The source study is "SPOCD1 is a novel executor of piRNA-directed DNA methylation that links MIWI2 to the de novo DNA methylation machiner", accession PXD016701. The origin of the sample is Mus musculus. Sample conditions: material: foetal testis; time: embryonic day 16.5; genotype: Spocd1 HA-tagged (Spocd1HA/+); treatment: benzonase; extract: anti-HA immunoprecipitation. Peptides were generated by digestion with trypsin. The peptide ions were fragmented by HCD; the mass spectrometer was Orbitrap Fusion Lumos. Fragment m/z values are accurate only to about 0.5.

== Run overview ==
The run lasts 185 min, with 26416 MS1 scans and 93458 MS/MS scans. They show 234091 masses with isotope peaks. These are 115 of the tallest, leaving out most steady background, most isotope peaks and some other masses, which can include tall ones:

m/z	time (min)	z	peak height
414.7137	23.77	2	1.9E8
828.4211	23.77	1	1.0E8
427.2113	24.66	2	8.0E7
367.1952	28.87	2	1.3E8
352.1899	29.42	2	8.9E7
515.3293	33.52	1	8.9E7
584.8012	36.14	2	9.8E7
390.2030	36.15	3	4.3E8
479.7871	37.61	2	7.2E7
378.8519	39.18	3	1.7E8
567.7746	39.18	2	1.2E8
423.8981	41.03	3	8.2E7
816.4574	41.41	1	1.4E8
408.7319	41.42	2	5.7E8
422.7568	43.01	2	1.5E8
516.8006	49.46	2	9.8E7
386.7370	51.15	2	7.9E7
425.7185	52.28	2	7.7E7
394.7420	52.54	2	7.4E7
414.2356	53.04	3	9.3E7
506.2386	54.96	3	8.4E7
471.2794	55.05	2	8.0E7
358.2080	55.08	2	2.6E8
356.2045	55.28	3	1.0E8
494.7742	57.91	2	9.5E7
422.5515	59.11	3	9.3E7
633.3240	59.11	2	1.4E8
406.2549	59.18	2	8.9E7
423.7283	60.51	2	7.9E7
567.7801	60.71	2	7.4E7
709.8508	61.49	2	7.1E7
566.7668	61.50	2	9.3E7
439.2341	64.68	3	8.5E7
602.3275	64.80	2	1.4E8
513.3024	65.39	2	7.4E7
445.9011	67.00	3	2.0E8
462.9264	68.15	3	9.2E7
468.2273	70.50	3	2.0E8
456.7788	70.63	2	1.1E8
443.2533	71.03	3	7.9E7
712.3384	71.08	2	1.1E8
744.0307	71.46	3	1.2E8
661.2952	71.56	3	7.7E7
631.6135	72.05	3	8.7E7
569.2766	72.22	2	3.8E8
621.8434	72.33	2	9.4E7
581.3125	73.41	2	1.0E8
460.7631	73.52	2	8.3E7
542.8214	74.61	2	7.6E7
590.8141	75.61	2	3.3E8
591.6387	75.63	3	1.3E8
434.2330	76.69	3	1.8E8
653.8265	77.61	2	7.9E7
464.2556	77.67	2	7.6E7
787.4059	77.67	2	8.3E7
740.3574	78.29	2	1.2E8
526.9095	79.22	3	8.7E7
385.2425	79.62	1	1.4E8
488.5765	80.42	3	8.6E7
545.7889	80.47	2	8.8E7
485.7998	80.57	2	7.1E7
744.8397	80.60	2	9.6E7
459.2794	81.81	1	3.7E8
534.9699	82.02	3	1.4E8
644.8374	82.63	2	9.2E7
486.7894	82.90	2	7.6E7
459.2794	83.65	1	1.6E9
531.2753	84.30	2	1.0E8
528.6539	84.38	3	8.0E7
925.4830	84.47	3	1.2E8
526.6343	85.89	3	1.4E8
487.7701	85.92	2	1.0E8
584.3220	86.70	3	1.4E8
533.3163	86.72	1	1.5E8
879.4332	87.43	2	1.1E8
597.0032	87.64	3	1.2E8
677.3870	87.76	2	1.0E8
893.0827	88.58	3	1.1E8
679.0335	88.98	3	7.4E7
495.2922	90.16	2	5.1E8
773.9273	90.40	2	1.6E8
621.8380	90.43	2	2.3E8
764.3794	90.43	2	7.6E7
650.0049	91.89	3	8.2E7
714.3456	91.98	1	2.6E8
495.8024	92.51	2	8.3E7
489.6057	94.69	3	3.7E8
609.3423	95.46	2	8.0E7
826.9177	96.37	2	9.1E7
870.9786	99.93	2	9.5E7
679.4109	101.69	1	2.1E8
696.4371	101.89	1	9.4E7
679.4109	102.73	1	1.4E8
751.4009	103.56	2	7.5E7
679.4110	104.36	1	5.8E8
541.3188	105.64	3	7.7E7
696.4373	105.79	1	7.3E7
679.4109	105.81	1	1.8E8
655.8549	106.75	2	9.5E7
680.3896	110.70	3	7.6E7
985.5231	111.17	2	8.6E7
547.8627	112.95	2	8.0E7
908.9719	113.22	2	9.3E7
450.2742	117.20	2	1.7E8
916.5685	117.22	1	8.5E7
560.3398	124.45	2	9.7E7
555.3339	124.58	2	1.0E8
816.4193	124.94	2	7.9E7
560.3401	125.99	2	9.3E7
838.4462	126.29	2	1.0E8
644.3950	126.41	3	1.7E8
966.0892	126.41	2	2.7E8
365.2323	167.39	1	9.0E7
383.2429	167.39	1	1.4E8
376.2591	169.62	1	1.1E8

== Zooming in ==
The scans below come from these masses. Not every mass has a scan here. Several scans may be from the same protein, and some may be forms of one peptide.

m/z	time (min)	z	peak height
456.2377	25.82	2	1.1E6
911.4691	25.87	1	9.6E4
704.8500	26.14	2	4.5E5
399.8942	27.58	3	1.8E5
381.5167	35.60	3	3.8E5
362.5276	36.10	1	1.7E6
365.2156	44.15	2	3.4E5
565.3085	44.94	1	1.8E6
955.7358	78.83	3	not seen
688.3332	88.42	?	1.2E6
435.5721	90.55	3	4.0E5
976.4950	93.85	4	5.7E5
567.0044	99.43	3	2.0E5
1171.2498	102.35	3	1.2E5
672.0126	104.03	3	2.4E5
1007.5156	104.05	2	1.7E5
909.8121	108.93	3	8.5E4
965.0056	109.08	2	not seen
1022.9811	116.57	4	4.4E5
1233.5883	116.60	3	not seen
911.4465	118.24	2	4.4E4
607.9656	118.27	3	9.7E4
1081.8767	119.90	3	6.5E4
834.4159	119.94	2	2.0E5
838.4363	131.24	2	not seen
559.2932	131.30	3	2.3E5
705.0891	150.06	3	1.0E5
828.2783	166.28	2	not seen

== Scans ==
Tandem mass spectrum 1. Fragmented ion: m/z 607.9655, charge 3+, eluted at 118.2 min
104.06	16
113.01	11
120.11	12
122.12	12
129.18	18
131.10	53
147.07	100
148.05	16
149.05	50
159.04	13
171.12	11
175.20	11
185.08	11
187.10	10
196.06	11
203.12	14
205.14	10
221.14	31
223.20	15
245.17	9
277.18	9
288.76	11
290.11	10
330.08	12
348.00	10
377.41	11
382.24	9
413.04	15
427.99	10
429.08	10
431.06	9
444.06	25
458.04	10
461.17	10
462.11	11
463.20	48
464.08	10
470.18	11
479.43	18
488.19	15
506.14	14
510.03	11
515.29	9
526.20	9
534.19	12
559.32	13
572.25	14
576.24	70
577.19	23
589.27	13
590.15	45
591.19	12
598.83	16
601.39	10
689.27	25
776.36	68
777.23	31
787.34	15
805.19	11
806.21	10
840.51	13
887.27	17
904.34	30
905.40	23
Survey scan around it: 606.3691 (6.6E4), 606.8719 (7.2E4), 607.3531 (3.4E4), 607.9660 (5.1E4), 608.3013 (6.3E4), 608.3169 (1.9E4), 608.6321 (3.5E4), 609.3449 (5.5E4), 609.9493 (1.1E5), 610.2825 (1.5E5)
Marked peaks:
- 576.24: y4
- 776.36: y6
- 131.10: a2
- 463.20: y3
- 777.23: y6 iso1
- 904.34: y7
- 689.27: y5
- 577.19: y4 iso1
- 104.06: immonium M
- 488.19: b5-H2O
- 787.34: b8-H2O
- 506.14: b5
- 159.04: b2
- 175.20: y1
- 288.76: y4(2+)
- 290.11: b3
- 464.08: y3 iso1
Putative IDs:
  SAMSEIEGIQSLIC(cam)QR (0.99)

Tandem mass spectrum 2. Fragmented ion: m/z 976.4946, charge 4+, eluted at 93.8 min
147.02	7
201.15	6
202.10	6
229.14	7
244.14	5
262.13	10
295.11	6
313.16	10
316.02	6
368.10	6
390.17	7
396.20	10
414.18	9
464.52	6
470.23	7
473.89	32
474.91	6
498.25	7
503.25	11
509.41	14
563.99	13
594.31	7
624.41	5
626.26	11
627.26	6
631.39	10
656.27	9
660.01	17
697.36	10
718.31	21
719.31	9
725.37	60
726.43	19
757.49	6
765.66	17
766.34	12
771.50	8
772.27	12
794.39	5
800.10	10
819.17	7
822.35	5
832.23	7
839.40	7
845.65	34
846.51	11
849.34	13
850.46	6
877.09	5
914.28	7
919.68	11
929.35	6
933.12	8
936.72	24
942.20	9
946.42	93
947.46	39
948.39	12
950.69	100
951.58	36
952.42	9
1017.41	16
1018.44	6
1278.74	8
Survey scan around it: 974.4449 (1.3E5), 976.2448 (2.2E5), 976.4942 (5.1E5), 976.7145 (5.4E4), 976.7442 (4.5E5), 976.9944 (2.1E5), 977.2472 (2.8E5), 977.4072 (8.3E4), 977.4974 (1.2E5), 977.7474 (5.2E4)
Marked peaks:
- 950.69: b17(2+)
- 946.42: y8
- 725.37: b6
- 947.46: y8 iso1
- 845.65: b15(2+)
- 473.89: y8(2+)
- 718.31: y6
- 726.43: b6 iso1
- 660.01: b12(2+)
- 1017.41: y9
- 509.41: y9(2+)
- 849.34: y7
- 626.26: b5
- 503.25: y4
- 919.68: b25(3+)
- 697.36: a6
- 262.13: y2
- 631.39: y5
- 719.31: y6 iso1
- 390.17: y3
- 470.23: a4
- 498.25: b4
- 1018.44: y9 iso1
- 627.26: b5 iso1
- 368.10: b3-NH3
- 929.35: y8-NH3
- 850.46: y7 iso1
- 244.14: y2-H2O
- 624.41: b11(2+)
- 822.35: b7
- 794.39: a7
Putative IDs:
  RVEIQVPKPAEAPNC(cam)PLPSQTLENSEAPMSQLQSR via the M+1 peak (0.85)
  other (0.15)

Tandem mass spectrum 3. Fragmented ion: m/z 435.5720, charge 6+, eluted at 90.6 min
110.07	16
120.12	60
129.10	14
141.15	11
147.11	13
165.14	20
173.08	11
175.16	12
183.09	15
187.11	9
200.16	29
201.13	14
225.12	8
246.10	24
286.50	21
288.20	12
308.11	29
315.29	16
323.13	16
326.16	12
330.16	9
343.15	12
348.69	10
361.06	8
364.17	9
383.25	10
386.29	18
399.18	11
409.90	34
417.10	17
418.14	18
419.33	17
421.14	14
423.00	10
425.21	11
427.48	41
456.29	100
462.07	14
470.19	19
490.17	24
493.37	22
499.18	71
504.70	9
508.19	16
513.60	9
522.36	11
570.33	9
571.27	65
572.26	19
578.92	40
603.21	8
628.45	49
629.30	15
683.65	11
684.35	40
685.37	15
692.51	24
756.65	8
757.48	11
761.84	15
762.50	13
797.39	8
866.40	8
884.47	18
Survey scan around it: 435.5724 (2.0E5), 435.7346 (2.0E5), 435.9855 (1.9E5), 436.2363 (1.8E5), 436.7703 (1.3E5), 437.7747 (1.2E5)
Marked peaks: none made
Putative IDs: not identified

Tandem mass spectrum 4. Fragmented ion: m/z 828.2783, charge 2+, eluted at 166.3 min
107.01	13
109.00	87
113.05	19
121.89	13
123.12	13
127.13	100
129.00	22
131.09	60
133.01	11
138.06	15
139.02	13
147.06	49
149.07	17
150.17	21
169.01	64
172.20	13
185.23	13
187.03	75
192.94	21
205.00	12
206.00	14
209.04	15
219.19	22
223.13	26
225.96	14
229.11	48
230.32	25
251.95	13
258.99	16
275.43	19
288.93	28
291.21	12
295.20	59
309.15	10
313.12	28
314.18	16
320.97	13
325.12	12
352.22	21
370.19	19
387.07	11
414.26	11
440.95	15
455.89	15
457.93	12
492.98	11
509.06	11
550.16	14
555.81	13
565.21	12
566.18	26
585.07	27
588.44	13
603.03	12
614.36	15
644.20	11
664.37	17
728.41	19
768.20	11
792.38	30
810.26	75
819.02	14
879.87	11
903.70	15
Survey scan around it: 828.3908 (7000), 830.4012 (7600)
Marked peaks: none made
Putative IDs: unassigned

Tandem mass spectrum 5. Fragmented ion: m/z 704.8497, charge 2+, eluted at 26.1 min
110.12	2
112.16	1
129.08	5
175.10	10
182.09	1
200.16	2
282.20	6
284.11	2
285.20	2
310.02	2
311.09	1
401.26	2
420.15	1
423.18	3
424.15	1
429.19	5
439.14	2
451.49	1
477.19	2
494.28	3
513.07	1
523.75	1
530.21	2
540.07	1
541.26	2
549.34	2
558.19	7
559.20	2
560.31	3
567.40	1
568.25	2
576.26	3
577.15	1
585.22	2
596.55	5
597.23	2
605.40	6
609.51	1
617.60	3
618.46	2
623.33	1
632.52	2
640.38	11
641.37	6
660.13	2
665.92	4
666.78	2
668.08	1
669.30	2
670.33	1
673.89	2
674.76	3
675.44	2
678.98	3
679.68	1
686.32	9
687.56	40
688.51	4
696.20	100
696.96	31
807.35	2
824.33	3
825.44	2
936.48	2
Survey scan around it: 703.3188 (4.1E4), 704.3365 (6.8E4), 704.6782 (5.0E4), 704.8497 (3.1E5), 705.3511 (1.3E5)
Marked peaks:
- 696.20: precursor-H2O(2+)
- 175.10: y1
- 494.28: y3
- 824.33: y6
- 936.48: y7-NH3
- 807.35: y6-NH3
- 541.26: y8(2+)
- 825.44: y6 iso1
Putative IDs:
  QAKQESNEYRR (0.99)

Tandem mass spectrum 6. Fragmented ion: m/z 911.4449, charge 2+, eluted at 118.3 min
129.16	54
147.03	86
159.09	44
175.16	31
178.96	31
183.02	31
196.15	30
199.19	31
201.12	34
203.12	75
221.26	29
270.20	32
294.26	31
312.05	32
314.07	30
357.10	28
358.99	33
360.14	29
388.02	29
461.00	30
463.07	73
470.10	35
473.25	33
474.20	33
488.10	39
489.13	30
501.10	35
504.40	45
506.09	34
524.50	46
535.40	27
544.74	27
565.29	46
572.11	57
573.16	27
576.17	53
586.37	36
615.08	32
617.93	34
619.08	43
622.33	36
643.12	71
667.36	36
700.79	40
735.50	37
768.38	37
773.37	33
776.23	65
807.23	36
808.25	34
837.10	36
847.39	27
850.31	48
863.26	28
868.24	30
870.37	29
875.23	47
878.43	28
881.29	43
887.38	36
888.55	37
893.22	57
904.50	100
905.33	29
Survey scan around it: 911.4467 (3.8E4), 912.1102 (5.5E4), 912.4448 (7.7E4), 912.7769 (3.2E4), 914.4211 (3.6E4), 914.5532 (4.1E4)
Same neutral mass as scan 1, in a different charge state and at about the same time. Shared peaks include scan 1's b2, b5, y1, y3, y4, y6 and y7.
Marked peaks:
- 904.50: y7
- 463.07: y3
- 776.23: y6
- 576.17: y4
- 159.09: b2
- 619.08: b6
- 488.10: b5-H2O
- 506.09: b5
- 358.99: b4-H2O
- 175.16: y1
- 905.33: y7 iso1
Putative IDs:
  SAMSEIEGIQSLIC(cam)QR (0.99)

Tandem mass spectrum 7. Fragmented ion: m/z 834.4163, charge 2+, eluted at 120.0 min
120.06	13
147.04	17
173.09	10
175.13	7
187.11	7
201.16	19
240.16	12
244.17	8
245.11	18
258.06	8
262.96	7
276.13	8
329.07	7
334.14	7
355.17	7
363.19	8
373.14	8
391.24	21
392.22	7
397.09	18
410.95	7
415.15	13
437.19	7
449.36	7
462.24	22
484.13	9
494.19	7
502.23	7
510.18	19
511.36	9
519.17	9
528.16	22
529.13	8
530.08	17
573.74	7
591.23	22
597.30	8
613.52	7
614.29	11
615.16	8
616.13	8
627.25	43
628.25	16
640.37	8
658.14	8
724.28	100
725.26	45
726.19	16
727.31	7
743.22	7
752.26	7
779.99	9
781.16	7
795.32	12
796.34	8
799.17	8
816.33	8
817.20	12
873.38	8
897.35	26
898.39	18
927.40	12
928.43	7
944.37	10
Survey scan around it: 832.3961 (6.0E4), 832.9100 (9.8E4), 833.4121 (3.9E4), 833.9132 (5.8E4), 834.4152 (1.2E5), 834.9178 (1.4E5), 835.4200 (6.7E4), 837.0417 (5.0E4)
Marked peaks:
- 724.28: y7
- 725.26: y7 iso1
- 627.25: y6
- 391.24: b3
- 245.11: y2-H2O
- 530.08: y5
- 628.25: y6 iso1
- 415.15: y4-H2O
- 120.06: immonium F
- 795.32: y8
- 927.40: b8-NH3
- 614.29: b5-H2O
- 944.37: b8
- 519.17: b4
- 373.14: b3-H2O
- 873.38: b7
- 363.19: a3
- 244.17: b2
- 796.34: y8 iso1
- 262.96: y2
- 334.14: y3
- 743.22: b6-NH3
- 928.43: b8-NH3 iso1
- 502.23: b4-NH3
- 392.22: b3 iso1
Putative IDs:
  ENFQLQLAPPPVAED (0.99)

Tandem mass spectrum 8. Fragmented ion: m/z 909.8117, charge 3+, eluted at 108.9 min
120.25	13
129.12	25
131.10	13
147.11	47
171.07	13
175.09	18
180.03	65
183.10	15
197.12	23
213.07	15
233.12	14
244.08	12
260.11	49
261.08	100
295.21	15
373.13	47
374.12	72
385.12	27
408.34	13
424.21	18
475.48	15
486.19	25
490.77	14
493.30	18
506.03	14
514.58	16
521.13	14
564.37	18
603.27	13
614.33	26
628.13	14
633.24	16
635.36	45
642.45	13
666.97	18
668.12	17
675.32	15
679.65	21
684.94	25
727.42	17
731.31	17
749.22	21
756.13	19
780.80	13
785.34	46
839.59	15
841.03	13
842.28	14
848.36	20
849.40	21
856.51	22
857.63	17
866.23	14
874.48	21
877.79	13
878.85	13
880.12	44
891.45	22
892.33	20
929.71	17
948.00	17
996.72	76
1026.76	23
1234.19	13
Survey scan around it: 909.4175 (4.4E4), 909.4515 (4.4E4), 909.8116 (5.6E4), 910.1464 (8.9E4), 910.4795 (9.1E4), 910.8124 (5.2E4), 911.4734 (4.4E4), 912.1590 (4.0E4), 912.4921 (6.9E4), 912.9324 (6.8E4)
Marked peaks:
- 261.08: b2
- 996.72: y19(2+)
- 374.12: b3
- 785.34: y15(2+) or y23(3+)
- 385.12: y3
- 614.33: y5
- 486.19: y4 or y8(2+)
- 856.51: y7
- 849.40: y16(2+)
- 175.09: y1
- 564.37: y10(2+)
- 948.00: y18(2+)
- 727.42: y6
- 233.12: a2
- 521.13: b4
- 1234.19: y24(2+)
Putative IDs:
  IM(ox)LFTGGPPTQGPGMVVGDELKTPIR (0.99)

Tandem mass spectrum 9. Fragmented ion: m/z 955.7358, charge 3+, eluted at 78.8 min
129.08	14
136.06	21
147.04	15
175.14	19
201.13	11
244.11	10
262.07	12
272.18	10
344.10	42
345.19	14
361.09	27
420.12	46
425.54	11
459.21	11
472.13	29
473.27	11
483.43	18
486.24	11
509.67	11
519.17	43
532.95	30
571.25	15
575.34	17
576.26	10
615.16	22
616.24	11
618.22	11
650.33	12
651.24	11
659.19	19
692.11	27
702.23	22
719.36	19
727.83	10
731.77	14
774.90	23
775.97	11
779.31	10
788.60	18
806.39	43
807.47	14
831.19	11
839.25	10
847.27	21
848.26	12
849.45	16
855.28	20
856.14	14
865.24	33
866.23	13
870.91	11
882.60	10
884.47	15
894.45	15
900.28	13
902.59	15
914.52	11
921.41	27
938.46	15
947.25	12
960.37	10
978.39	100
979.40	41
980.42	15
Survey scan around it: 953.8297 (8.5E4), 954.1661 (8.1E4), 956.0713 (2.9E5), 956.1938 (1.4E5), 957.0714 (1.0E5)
Marked peaks:
- 978.39: y10
- 420.12: y4
- 519.17: y5
- 806.39: y8
- 979.40: y10 iso1
- 865.24: b7
- 921.41: y9
- 774.90: y15(2+)
- 615.16: b5
- 702.23: b6
- 136.06: immonium Y
- 847.27: b7-H2O
- 719.36: y7
- 659.19: b11(2+)
- 175.14: y1
- 807.47: y8 iso1
- 866.23: b7 iso1
- 262.07: y2 or b2
- 848.26: b7-H2O iso1
- 618.22: y6
- 616.24: b5 iso1
Putative IDs:
  C(cam)THSESYYSSDPMDQVGDSTVVGTSR (0.99)

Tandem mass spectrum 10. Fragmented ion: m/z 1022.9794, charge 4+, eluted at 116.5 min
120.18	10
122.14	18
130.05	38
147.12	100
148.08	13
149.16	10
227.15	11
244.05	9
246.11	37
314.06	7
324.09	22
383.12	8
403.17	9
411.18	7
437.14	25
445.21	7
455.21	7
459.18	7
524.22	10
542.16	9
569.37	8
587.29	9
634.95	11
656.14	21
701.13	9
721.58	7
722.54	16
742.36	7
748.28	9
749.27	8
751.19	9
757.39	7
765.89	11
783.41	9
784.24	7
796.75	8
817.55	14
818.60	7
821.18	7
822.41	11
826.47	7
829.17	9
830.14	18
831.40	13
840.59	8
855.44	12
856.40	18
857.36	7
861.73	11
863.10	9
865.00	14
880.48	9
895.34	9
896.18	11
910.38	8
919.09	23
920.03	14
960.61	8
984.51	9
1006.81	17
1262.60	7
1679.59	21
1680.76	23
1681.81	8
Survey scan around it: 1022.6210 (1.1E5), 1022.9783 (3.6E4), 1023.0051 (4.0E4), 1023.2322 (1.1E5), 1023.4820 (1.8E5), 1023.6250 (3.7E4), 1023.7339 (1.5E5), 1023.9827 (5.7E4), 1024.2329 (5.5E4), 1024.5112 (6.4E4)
Marked peaks:
- 147.12: y1
- 130.05: y1-NH3
- 246.11: y2
- 1680.76: b15 iso1
- 1679.59: b15
- 120.18: immonium F
- 403.17: b4
- 840.59: b15(2+)
- 796.75: b14(2+)
- 960.61: y10
- 445.21: y4
- 742.36: y7-NH3
Putative IDs:
  ADDTFEALRIEPFSSPPELPDVM(ox)KPQDSGGSANEQAVQ (0.60)
  other (0.40)

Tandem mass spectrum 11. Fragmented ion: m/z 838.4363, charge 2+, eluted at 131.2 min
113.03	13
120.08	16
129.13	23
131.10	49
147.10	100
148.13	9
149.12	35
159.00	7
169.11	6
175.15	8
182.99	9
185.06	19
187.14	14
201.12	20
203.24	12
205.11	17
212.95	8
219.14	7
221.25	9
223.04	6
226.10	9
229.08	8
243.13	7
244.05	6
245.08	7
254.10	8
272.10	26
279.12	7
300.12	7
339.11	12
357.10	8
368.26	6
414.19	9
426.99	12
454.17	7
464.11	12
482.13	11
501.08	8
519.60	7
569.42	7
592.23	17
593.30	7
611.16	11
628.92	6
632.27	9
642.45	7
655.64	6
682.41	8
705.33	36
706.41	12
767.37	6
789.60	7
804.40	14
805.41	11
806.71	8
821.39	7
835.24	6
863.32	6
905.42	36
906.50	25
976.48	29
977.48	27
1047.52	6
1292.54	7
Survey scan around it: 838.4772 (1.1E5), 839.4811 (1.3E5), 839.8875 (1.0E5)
Marked peaks:
- 905.42: y8
- 705.33: y6
- 976.48: y9
- 272.10: b3
- 906.50: y8 iso1
- 201.12: b2
- 592.23: y5
- 120.08: immonium F
- 804.40: y7
- 706.41: y6 iso1
- 464.11: y4
- 482.13: b5-H2O
- 611.16: b6-H2O
- 182.99: b2-H2O
- 357.10: a4
- 254.10: b3-H2O
- 175.15: y1
- 593.30: y5 iso1
- 1047.52: y10
Putative IDs:
  EAALDEAATVLQAAFR (0.99)

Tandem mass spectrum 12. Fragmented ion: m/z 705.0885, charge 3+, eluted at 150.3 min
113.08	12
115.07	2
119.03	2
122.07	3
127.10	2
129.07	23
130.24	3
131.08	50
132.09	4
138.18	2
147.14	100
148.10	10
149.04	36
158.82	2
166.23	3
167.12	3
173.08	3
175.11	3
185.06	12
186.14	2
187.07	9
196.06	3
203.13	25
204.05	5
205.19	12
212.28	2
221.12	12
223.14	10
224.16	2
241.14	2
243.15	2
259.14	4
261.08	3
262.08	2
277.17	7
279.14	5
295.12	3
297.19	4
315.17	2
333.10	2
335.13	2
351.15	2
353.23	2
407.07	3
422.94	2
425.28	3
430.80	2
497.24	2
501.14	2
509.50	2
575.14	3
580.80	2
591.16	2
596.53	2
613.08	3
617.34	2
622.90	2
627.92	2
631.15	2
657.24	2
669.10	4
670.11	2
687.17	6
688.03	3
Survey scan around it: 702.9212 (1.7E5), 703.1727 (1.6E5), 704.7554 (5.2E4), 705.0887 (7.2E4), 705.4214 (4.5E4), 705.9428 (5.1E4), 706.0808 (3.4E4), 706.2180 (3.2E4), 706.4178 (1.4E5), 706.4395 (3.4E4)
Marked peaks:
- 147.14: y1
- 203.13: y3(2+)
- 129.07: y1-H2O
Putative IDs:
  KLPAFALIPIHQLQHEKK via the M+2 peak (0.90)

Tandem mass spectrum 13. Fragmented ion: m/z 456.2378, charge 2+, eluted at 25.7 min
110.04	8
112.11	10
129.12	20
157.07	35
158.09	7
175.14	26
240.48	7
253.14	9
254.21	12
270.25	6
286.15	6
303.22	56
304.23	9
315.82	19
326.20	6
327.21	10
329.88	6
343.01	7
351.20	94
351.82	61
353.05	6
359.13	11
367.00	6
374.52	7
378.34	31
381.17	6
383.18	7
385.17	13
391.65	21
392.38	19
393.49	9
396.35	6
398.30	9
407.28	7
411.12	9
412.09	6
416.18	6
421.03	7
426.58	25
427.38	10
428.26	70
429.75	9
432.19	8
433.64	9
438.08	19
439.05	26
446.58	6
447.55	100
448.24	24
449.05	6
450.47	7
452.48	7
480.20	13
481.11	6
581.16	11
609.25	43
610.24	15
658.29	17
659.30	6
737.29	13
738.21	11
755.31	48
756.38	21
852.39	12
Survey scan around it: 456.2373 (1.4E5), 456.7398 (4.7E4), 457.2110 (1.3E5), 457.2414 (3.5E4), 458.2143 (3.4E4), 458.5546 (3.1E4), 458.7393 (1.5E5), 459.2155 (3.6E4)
Marked peaks:
- 447.55: precursor-H2O(2+)
- 351.20: b3
- 303.22: y2
- 755.31: y6
- 609.25: b5
- 157.07: y1-H2O
- 378.34: y6(2+)
- 175.14: y1
- 756.38: y6 iso1
- 129.12: a1
- 658.29: y5
- 610.24: b5 iso1
- 480.20: b4
- 737.29: b6
- 254.21: b2
- 432.19: y3
- 286.15: y2-NH3
- 659.30: y5 iso1
- 481.11: b4 iso1
Putative IDs:
  RPPEEQR (0.99)

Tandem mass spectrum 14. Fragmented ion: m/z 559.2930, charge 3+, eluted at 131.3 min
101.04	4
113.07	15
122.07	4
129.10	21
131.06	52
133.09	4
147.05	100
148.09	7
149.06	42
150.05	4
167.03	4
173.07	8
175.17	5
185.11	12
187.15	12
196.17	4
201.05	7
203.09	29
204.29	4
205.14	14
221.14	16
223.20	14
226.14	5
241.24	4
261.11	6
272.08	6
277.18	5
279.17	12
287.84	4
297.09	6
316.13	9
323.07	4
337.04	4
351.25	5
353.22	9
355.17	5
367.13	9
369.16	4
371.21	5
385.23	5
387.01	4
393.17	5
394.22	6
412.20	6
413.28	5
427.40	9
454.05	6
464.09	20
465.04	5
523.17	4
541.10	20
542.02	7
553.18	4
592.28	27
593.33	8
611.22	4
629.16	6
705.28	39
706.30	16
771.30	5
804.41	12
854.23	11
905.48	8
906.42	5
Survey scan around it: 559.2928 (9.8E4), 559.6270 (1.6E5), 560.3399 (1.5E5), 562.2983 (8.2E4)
The same neutral mass as scan 11, in a different charge state and at about the same time. Shared peaks include that scan's b2, b3, y1, y4, y5, y6, y7 and y8.
Marked peaks:
- 705.28: y6
- 592.28: y5
- 464.09: y4
- 706.30: y6 iso1
- 804.41: y7
- 854.23: b9-H2O
- 353.22: y6(2+)
- 367.13: b4-H2O
- 173.07: a2
- 593.33: y5 iso1
- 905.48: y8
- 201.05: b2
- 629.16: b6
- 272.08: b3
- 393.17: y3
- 771.30: b8
- 465.04: y4 iso1
- 906.42: y8 iso1
- 175.17: y1
- 385.23: b4
- 611.22: b6-H2O
Putative IDs:
  EAALDEAATVLQAAFR (0.99)

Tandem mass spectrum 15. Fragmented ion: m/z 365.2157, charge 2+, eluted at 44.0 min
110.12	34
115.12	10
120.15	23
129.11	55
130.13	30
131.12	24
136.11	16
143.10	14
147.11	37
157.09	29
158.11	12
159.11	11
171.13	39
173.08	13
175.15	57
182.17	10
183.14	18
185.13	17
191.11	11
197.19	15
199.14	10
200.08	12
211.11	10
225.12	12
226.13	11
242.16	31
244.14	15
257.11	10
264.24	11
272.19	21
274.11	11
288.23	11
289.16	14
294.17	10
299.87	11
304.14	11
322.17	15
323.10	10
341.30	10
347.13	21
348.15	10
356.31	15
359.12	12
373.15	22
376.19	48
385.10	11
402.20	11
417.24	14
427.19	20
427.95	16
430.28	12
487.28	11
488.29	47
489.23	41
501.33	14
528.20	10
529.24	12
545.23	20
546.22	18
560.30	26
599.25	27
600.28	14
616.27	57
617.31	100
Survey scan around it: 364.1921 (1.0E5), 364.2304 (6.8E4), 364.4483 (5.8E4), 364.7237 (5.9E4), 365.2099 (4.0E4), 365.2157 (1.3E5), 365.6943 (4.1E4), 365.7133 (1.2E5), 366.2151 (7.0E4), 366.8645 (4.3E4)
Marked peaks:
- 175.15: y1
- 157.09: y1-H2O
- 272.19: a3
- 356.31: precursor-H2O(2+)
- 501.33: y5
- 430.28: y4
- 359.12: y3
- 288.23: y2
- 211.11: b2-H2O
Putative IDs:
  EVAAAIR (0.90)
  IAQQAAK (0.05)

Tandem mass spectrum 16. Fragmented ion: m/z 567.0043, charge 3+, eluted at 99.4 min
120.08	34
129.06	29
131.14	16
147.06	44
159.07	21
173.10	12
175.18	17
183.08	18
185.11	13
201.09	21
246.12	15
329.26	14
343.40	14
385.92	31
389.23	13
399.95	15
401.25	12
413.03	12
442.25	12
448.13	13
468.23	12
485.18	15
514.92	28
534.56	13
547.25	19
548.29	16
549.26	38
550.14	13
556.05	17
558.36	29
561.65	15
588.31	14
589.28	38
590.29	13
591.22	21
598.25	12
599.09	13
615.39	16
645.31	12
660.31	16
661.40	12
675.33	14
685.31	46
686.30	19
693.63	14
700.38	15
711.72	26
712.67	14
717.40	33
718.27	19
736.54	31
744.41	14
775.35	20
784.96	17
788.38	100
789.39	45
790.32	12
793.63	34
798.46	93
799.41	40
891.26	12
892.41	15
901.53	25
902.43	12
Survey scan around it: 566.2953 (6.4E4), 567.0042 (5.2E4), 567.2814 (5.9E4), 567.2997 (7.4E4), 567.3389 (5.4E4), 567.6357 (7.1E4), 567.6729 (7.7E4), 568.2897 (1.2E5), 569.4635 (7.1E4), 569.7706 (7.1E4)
Marked peaks:
- 788.38: y7
- 798.46: b7
- 685.31: b6
- 789.39: y7 iso1
- 147.06: y1
- 799.41: b7 iso1
- 589.28: y5
- 793.63: y14(2+)
- 717.40: y6
- 129.06: y1-H2O
- 901.53: y8
- 201.09: b2
- 686.30: b6 iso1
- 718.27: y6 iso1
- 183.08: b2-H2O
- 556.05: b10(2+)
- 700.38: y6-NH3
- 399.95: b7(2+)
- 693.63: y12(2+)
- 343.40: b6(2+)
- 389.23: y3
- 590.29: y5 iso1
- 173.10: a2
- 442.25: b4
- 902.43: y8 iso1
Putative IDs:
  LSLKDQLIAQSLLEK (0.99)

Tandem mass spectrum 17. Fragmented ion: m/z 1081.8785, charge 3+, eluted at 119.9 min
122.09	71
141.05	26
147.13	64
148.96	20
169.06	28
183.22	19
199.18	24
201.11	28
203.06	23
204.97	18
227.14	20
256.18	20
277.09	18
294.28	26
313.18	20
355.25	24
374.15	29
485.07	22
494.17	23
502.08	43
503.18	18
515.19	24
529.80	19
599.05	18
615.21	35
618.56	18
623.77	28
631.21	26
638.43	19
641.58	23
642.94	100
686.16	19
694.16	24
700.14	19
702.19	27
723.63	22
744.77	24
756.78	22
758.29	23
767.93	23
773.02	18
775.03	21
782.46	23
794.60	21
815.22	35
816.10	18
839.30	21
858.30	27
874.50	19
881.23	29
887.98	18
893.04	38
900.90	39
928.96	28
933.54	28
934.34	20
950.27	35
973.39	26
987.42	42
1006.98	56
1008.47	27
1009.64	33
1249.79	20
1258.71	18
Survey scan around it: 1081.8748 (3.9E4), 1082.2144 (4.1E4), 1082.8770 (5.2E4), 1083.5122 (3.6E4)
Marked peaks:
- 147.13: y1
- 893.04: b14(2+)
- 1009.64: b26(3+)
- 933.54: y17(2+)
- 928.96: b15(2+) or b24(3+)
- 201.11: y2-NH3
- 702.19: y7
- 294.28: y6(2+) or b4(2+)
- 794.60: y15(2+)
- 313.18: y3-H2O
- 1258.71: b10-H2O
Putative IDs:
  FYYLIHPTKLTYDEAVQAC(cam)LNDGAQIAK via the M+1 peak (0.40)
  ILPAWM(ox)LAESLSDQSLSTPAEGGDKDVIQR (0.05)
  other (0.55)

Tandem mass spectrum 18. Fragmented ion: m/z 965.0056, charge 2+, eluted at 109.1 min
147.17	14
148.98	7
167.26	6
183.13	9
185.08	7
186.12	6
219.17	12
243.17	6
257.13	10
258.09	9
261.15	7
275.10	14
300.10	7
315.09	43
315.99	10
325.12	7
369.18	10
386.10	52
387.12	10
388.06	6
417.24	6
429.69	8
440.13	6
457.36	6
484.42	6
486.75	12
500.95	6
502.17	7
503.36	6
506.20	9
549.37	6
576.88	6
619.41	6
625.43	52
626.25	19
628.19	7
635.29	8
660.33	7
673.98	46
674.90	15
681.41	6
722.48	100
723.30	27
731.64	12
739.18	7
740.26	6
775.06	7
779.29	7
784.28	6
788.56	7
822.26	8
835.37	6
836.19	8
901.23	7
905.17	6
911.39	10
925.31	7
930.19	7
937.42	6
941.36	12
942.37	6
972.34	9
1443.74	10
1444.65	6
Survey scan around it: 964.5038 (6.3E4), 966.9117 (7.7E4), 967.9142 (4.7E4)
Marked peaks: none made
Putative IDs: no reliable match

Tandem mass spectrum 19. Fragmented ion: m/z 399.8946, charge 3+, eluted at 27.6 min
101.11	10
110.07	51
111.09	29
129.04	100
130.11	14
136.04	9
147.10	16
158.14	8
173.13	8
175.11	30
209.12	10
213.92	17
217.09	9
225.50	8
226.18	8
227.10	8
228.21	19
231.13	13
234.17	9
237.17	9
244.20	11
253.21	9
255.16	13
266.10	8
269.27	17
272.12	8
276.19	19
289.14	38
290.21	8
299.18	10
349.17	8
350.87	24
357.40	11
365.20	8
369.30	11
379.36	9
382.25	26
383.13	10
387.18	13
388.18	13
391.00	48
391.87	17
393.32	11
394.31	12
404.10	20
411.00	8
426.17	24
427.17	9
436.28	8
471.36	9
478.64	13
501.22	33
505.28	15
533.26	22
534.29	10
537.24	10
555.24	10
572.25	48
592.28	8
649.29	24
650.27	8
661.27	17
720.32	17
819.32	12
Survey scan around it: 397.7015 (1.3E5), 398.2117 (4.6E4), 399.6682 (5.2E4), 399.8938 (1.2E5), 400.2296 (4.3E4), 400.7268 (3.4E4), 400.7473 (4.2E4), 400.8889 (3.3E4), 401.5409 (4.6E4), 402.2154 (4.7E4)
Marked peaks:
- 110.07: immonium H
- 175.11: y1
- 649.29: y6
- 404.10: y3
- 276.19: y2
- 720.32: y7
- 505.28: y4
- 387.18: y3-NH3
- 478.64: y9(2+)
- 819.32: y8
- 592.28: y5
- 650.27: y6 iso1
- 158.14: y1-NH3
Putative IDs:
  IKHVAGSTQTR (0.99)

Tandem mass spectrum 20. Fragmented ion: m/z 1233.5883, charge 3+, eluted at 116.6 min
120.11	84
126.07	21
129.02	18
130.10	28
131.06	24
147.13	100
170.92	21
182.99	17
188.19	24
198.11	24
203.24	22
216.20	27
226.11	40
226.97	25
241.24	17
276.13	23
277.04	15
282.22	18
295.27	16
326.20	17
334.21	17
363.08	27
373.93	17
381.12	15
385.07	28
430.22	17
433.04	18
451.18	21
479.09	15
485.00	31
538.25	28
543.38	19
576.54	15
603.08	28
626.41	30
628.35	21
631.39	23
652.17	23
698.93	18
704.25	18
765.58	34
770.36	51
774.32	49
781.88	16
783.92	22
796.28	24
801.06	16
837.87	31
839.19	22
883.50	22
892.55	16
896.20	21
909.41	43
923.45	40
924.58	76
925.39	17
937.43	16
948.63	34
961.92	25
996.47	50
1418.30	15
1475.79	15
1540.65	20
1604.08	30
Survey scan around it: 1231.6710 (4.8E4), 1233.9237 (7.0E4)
Marked peaks:
- 147.13: y1
- 120.11: immonium F
- 996.47: y9
- 909.41: y8
- 226.11: y4(2+)
- 1604.08: y31(2+)
- 130.10: y1-NH3
- 538.25: y5
- 363.08: b3
- 216.20: b2 or y2-H2O
- 198.11: b2-H2O
- 188.19: a2
- 652.17: y6
- 896.20: y27(3+)
- 451.18: y4
- 129.02: y1-H2O
- 698.93: y13(2+)
- 1475.79: y14-H2O
Putative IDs:
  NTFQEEDFPALVSSAPKPSSAPSSLISAWNSGC(cam)SK via the M+2 peak (0.90)

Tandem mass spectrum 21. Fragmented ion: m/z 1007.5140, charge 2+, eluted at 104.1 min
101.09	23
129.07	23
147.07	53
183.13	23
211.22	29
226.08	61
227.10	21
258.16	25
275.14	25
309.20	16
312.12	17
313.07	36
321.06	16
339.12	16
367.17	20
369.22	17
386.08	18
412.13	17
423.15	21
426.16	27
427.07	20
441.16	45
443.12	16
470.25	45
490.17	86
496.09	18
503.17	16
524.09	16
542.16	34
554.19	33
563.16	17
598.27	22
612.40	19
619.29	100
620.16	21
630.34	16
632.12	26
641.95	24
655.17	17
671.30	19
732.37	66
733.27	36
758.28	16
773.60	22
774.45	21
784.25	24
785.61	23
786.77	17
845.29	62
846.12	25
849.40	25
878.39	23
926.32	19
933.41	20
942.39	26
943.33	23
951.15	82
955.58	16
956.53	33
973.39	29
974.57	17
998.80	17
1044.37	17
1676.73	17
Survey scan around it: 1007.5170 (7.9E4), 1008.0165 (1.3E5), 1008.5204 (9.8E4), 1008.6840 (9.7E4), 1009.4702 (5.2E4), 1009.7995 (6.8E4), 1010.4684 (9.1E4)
Marked peaks:
- 619.29: y5
- 490.17: y4
- 951.15: y16(2+)
- 732.37: y6
- 845.29: y7
- 147.07: y1
- 733.27: y6 iso1
- 554.19: b5
- 211.22: b2
- 973.39: y8
- 426.16: b4
- 275.14: y2
- 846.12: y7 iso1
- 258.16: y2-NH3
- 784.25: b7
- 183.13: a2
- 129.07: y1-H2O
- 620.16: y5 iso1
- 671.30: y11-H2O(2+)
- 386.08: y3-NH3
- 655.17: b6
- 974.57: y8 iso1
- 1044.37: y9
- 321.06: b3-H2O
- 339.12: b3
Putative IDs:
  LPQSQTEWAQLLESQQK (0.99)

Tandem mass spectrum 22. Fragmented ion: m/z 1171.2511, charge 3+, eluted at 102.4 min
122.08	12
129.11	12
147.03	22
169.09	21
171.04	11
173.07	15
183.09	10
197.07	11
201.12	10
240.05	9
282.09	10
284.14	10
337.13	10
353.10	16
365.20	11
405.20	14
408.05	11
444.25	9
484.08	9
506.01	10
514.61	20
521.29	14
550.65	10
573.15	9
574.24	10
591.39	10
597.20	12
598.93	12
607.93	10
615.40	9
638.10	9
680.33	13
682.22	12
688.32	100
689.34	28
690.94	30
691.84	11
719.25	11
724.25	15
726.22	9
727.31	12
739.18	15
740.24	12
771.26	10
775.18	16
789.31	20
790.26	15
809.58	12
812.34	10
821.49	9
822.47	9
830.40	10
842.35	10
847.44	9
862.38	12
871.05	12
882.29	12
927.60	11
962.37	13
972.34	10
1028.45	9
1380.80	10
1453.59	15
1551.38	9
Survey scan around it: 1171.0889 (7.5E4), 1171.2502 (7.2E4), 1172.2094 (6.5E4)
Marked peaks:
- 688.32: y6
- 690.94: y14(2+)
- 689.34: y6 iso1
- 147.03: y1
- 789.31: y7
- 173.07: a2
- 598.93: y12(2+)
- 129.11: y1-H2O
- 597.20: b6
- 365.20: y3
- 201.12: b2
- 842.35: y8-H2O
- 183.09: b2-H2O or y3(2+)
- 591.39: y5
- 972.34: y30(3+)
- 574.24: y5-NH3
- 1380.80: y14
- 1028.45: y10
- 573.15: y5-H2O
- 484.08: b5
Putative IDs:
  SLSPVLPAAHGSAPASDPC(cam)FPAPSPAPAATPPEAFK via the M+1 peak (0.90)

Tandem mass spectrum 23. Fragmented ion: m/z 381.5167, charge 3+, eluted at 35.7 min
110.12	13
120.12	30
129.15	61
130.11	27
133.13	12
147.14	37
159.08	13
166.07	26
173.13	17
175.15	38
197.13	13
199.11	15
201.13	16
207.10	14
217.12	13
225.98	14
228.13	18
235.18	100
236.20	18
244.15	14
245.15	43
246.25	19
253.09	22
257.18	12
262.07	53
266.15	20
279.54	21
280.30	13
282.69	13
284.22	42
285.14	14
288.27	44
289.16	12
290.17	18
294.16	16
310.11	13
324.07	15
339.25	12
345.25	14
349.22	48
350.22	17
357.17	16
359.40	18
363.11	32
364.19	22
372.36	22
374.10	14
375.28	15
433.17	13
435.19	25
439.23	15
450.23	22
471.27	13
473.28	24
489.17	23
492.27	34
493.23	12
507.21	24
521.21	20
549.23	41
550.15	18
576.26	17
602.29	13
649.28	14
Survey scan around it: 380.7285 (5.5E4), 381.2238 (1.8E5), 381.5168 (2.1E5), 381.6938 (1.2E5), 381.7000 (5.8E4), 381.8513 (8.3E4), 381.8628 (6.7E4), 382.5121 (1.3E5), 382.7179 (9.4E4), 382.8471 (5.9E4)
Marked peaks:
- 129.15: a1
- 262.07: y2
- 349.22: y3
- 288.27: b2
- 245.15: y2-NH3 or y5-H2O(2+)
- 549.23: b5
- 175.15: y1
- 492.27: b4
- 120.12: immonium F
- 435.19: b3
- 507.21: y5
- 450.23: y4
- 550.15: b5 iso1
- 244.15: y2-H2O
- 493.23: b4 iso1
Putative IDs:
  RMFGGSGTSSR (0.99)

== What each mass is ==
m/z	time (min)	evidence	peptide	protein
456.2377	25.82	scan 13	RPPEEQR	Elob
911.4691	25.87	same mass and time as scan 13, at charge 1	RPPEEQR	Elob
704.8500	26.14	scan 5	QAKQESNEYRR	Vim
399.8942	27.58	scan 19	IKHVAGSTQTR	Gramd1b
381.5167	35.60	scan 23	RMFGGSGTSSR	Vim
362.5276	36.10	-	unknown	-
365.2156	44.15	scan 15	EVAAAIR	Znf598
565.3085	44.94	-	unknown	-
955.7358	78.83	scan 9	C(cam)THSESYYSSDPMDQVGDSTVVGTSR	Drosha
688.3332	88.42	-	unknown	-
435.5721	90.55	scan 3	unknown	-
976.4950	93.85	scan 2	RVEIQVPKPAEAPNC(cam)PLPSQTLENSEAPMSQLQSR via the M+1 peak	Septin9
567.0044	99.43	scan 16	LSLKDQLIAQSLLEK	Arhgef18
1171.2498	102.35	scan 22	SLSPVLPAAHGSAPASDPC(cam)FPAPSPAPAATPPEAFK via the M+1 peak	Arhgef18
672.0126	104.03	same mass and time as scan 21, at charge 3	LPQSQTEWAQLLESQQK	Gramd1b
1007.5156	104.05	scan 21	LPQSQTEWAQLLESQQK	Gramd1b
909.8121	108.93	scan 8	IM(ox)LFTGGPPTQGPGMVVGDELKTPIR	Sec23b
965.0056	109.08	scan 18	unknown	-
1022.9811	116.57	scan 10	ADDTFEALRIEPFSSPPELPDVM(ox)KPQDSGGSANEQAVQ (uncertain)	Elob, if the peptide is right
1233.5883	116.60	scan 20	NTFQEEDFPALVSSAPKPSSAPSSLISAWNSGC(cam)SK via the M+2 peak	Znf598
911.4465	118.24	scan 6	SAMSEIEGIQSLIC(cam)QR	Arhgef18
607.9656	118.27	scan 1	SAMSEIEGIQSLIC(cam)QR	Arhgef18
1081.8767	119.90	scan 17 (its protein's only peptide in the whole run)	FYYLIHPTKLTYDEAVQAC(cam)LNDGAQIAK via the M+1 peak (only a guess)	Hapln1, if the peptide is right (rests on one peptide)
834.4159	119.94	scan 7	ENFQLQLAPPPVAED	Vps8
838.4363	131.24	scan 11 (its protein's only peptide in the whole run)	EAALDEAATVLQAAFR	Iqce (rests on one peptide)
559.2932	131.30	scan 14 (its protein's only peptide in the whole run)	EAALDEAATVLQAAFR	Iqce (rests on one peptide)
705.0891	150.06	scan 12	KLPAFALIPIHQLQHEKK via the M+2 peak	Znf598
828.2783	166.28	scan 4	unknown	-

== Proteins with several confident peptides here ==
- Scans 1, 6, 16 and 22: 3 peptides of Rho guanine nucleotide exchange factor 18 (Arhgef18, Q6P9R4). These scans cover residues 858-872, 913-928 and 1336-1371 of its 1405 residues.
- Scans 5 and 23: 2 peptides of Vimentin (Vim, P20152). These scans cover residues 13-23 and 311-321 of its 466 residues.
- Scans 12, 15 and 20: 3 peptides of E3 ubiquitin-protein ligase ZNF598 (Znf598, Q80YR4). These scans cover residues 78-95, 342-348 and 474-508 of its 908 residues.
- Scans 19 and 21: 2 peptides of Protein Aster-B (Gramd1b, Q80TI0). These scans cover residues 595-605 and 671-687 of its 738 residues.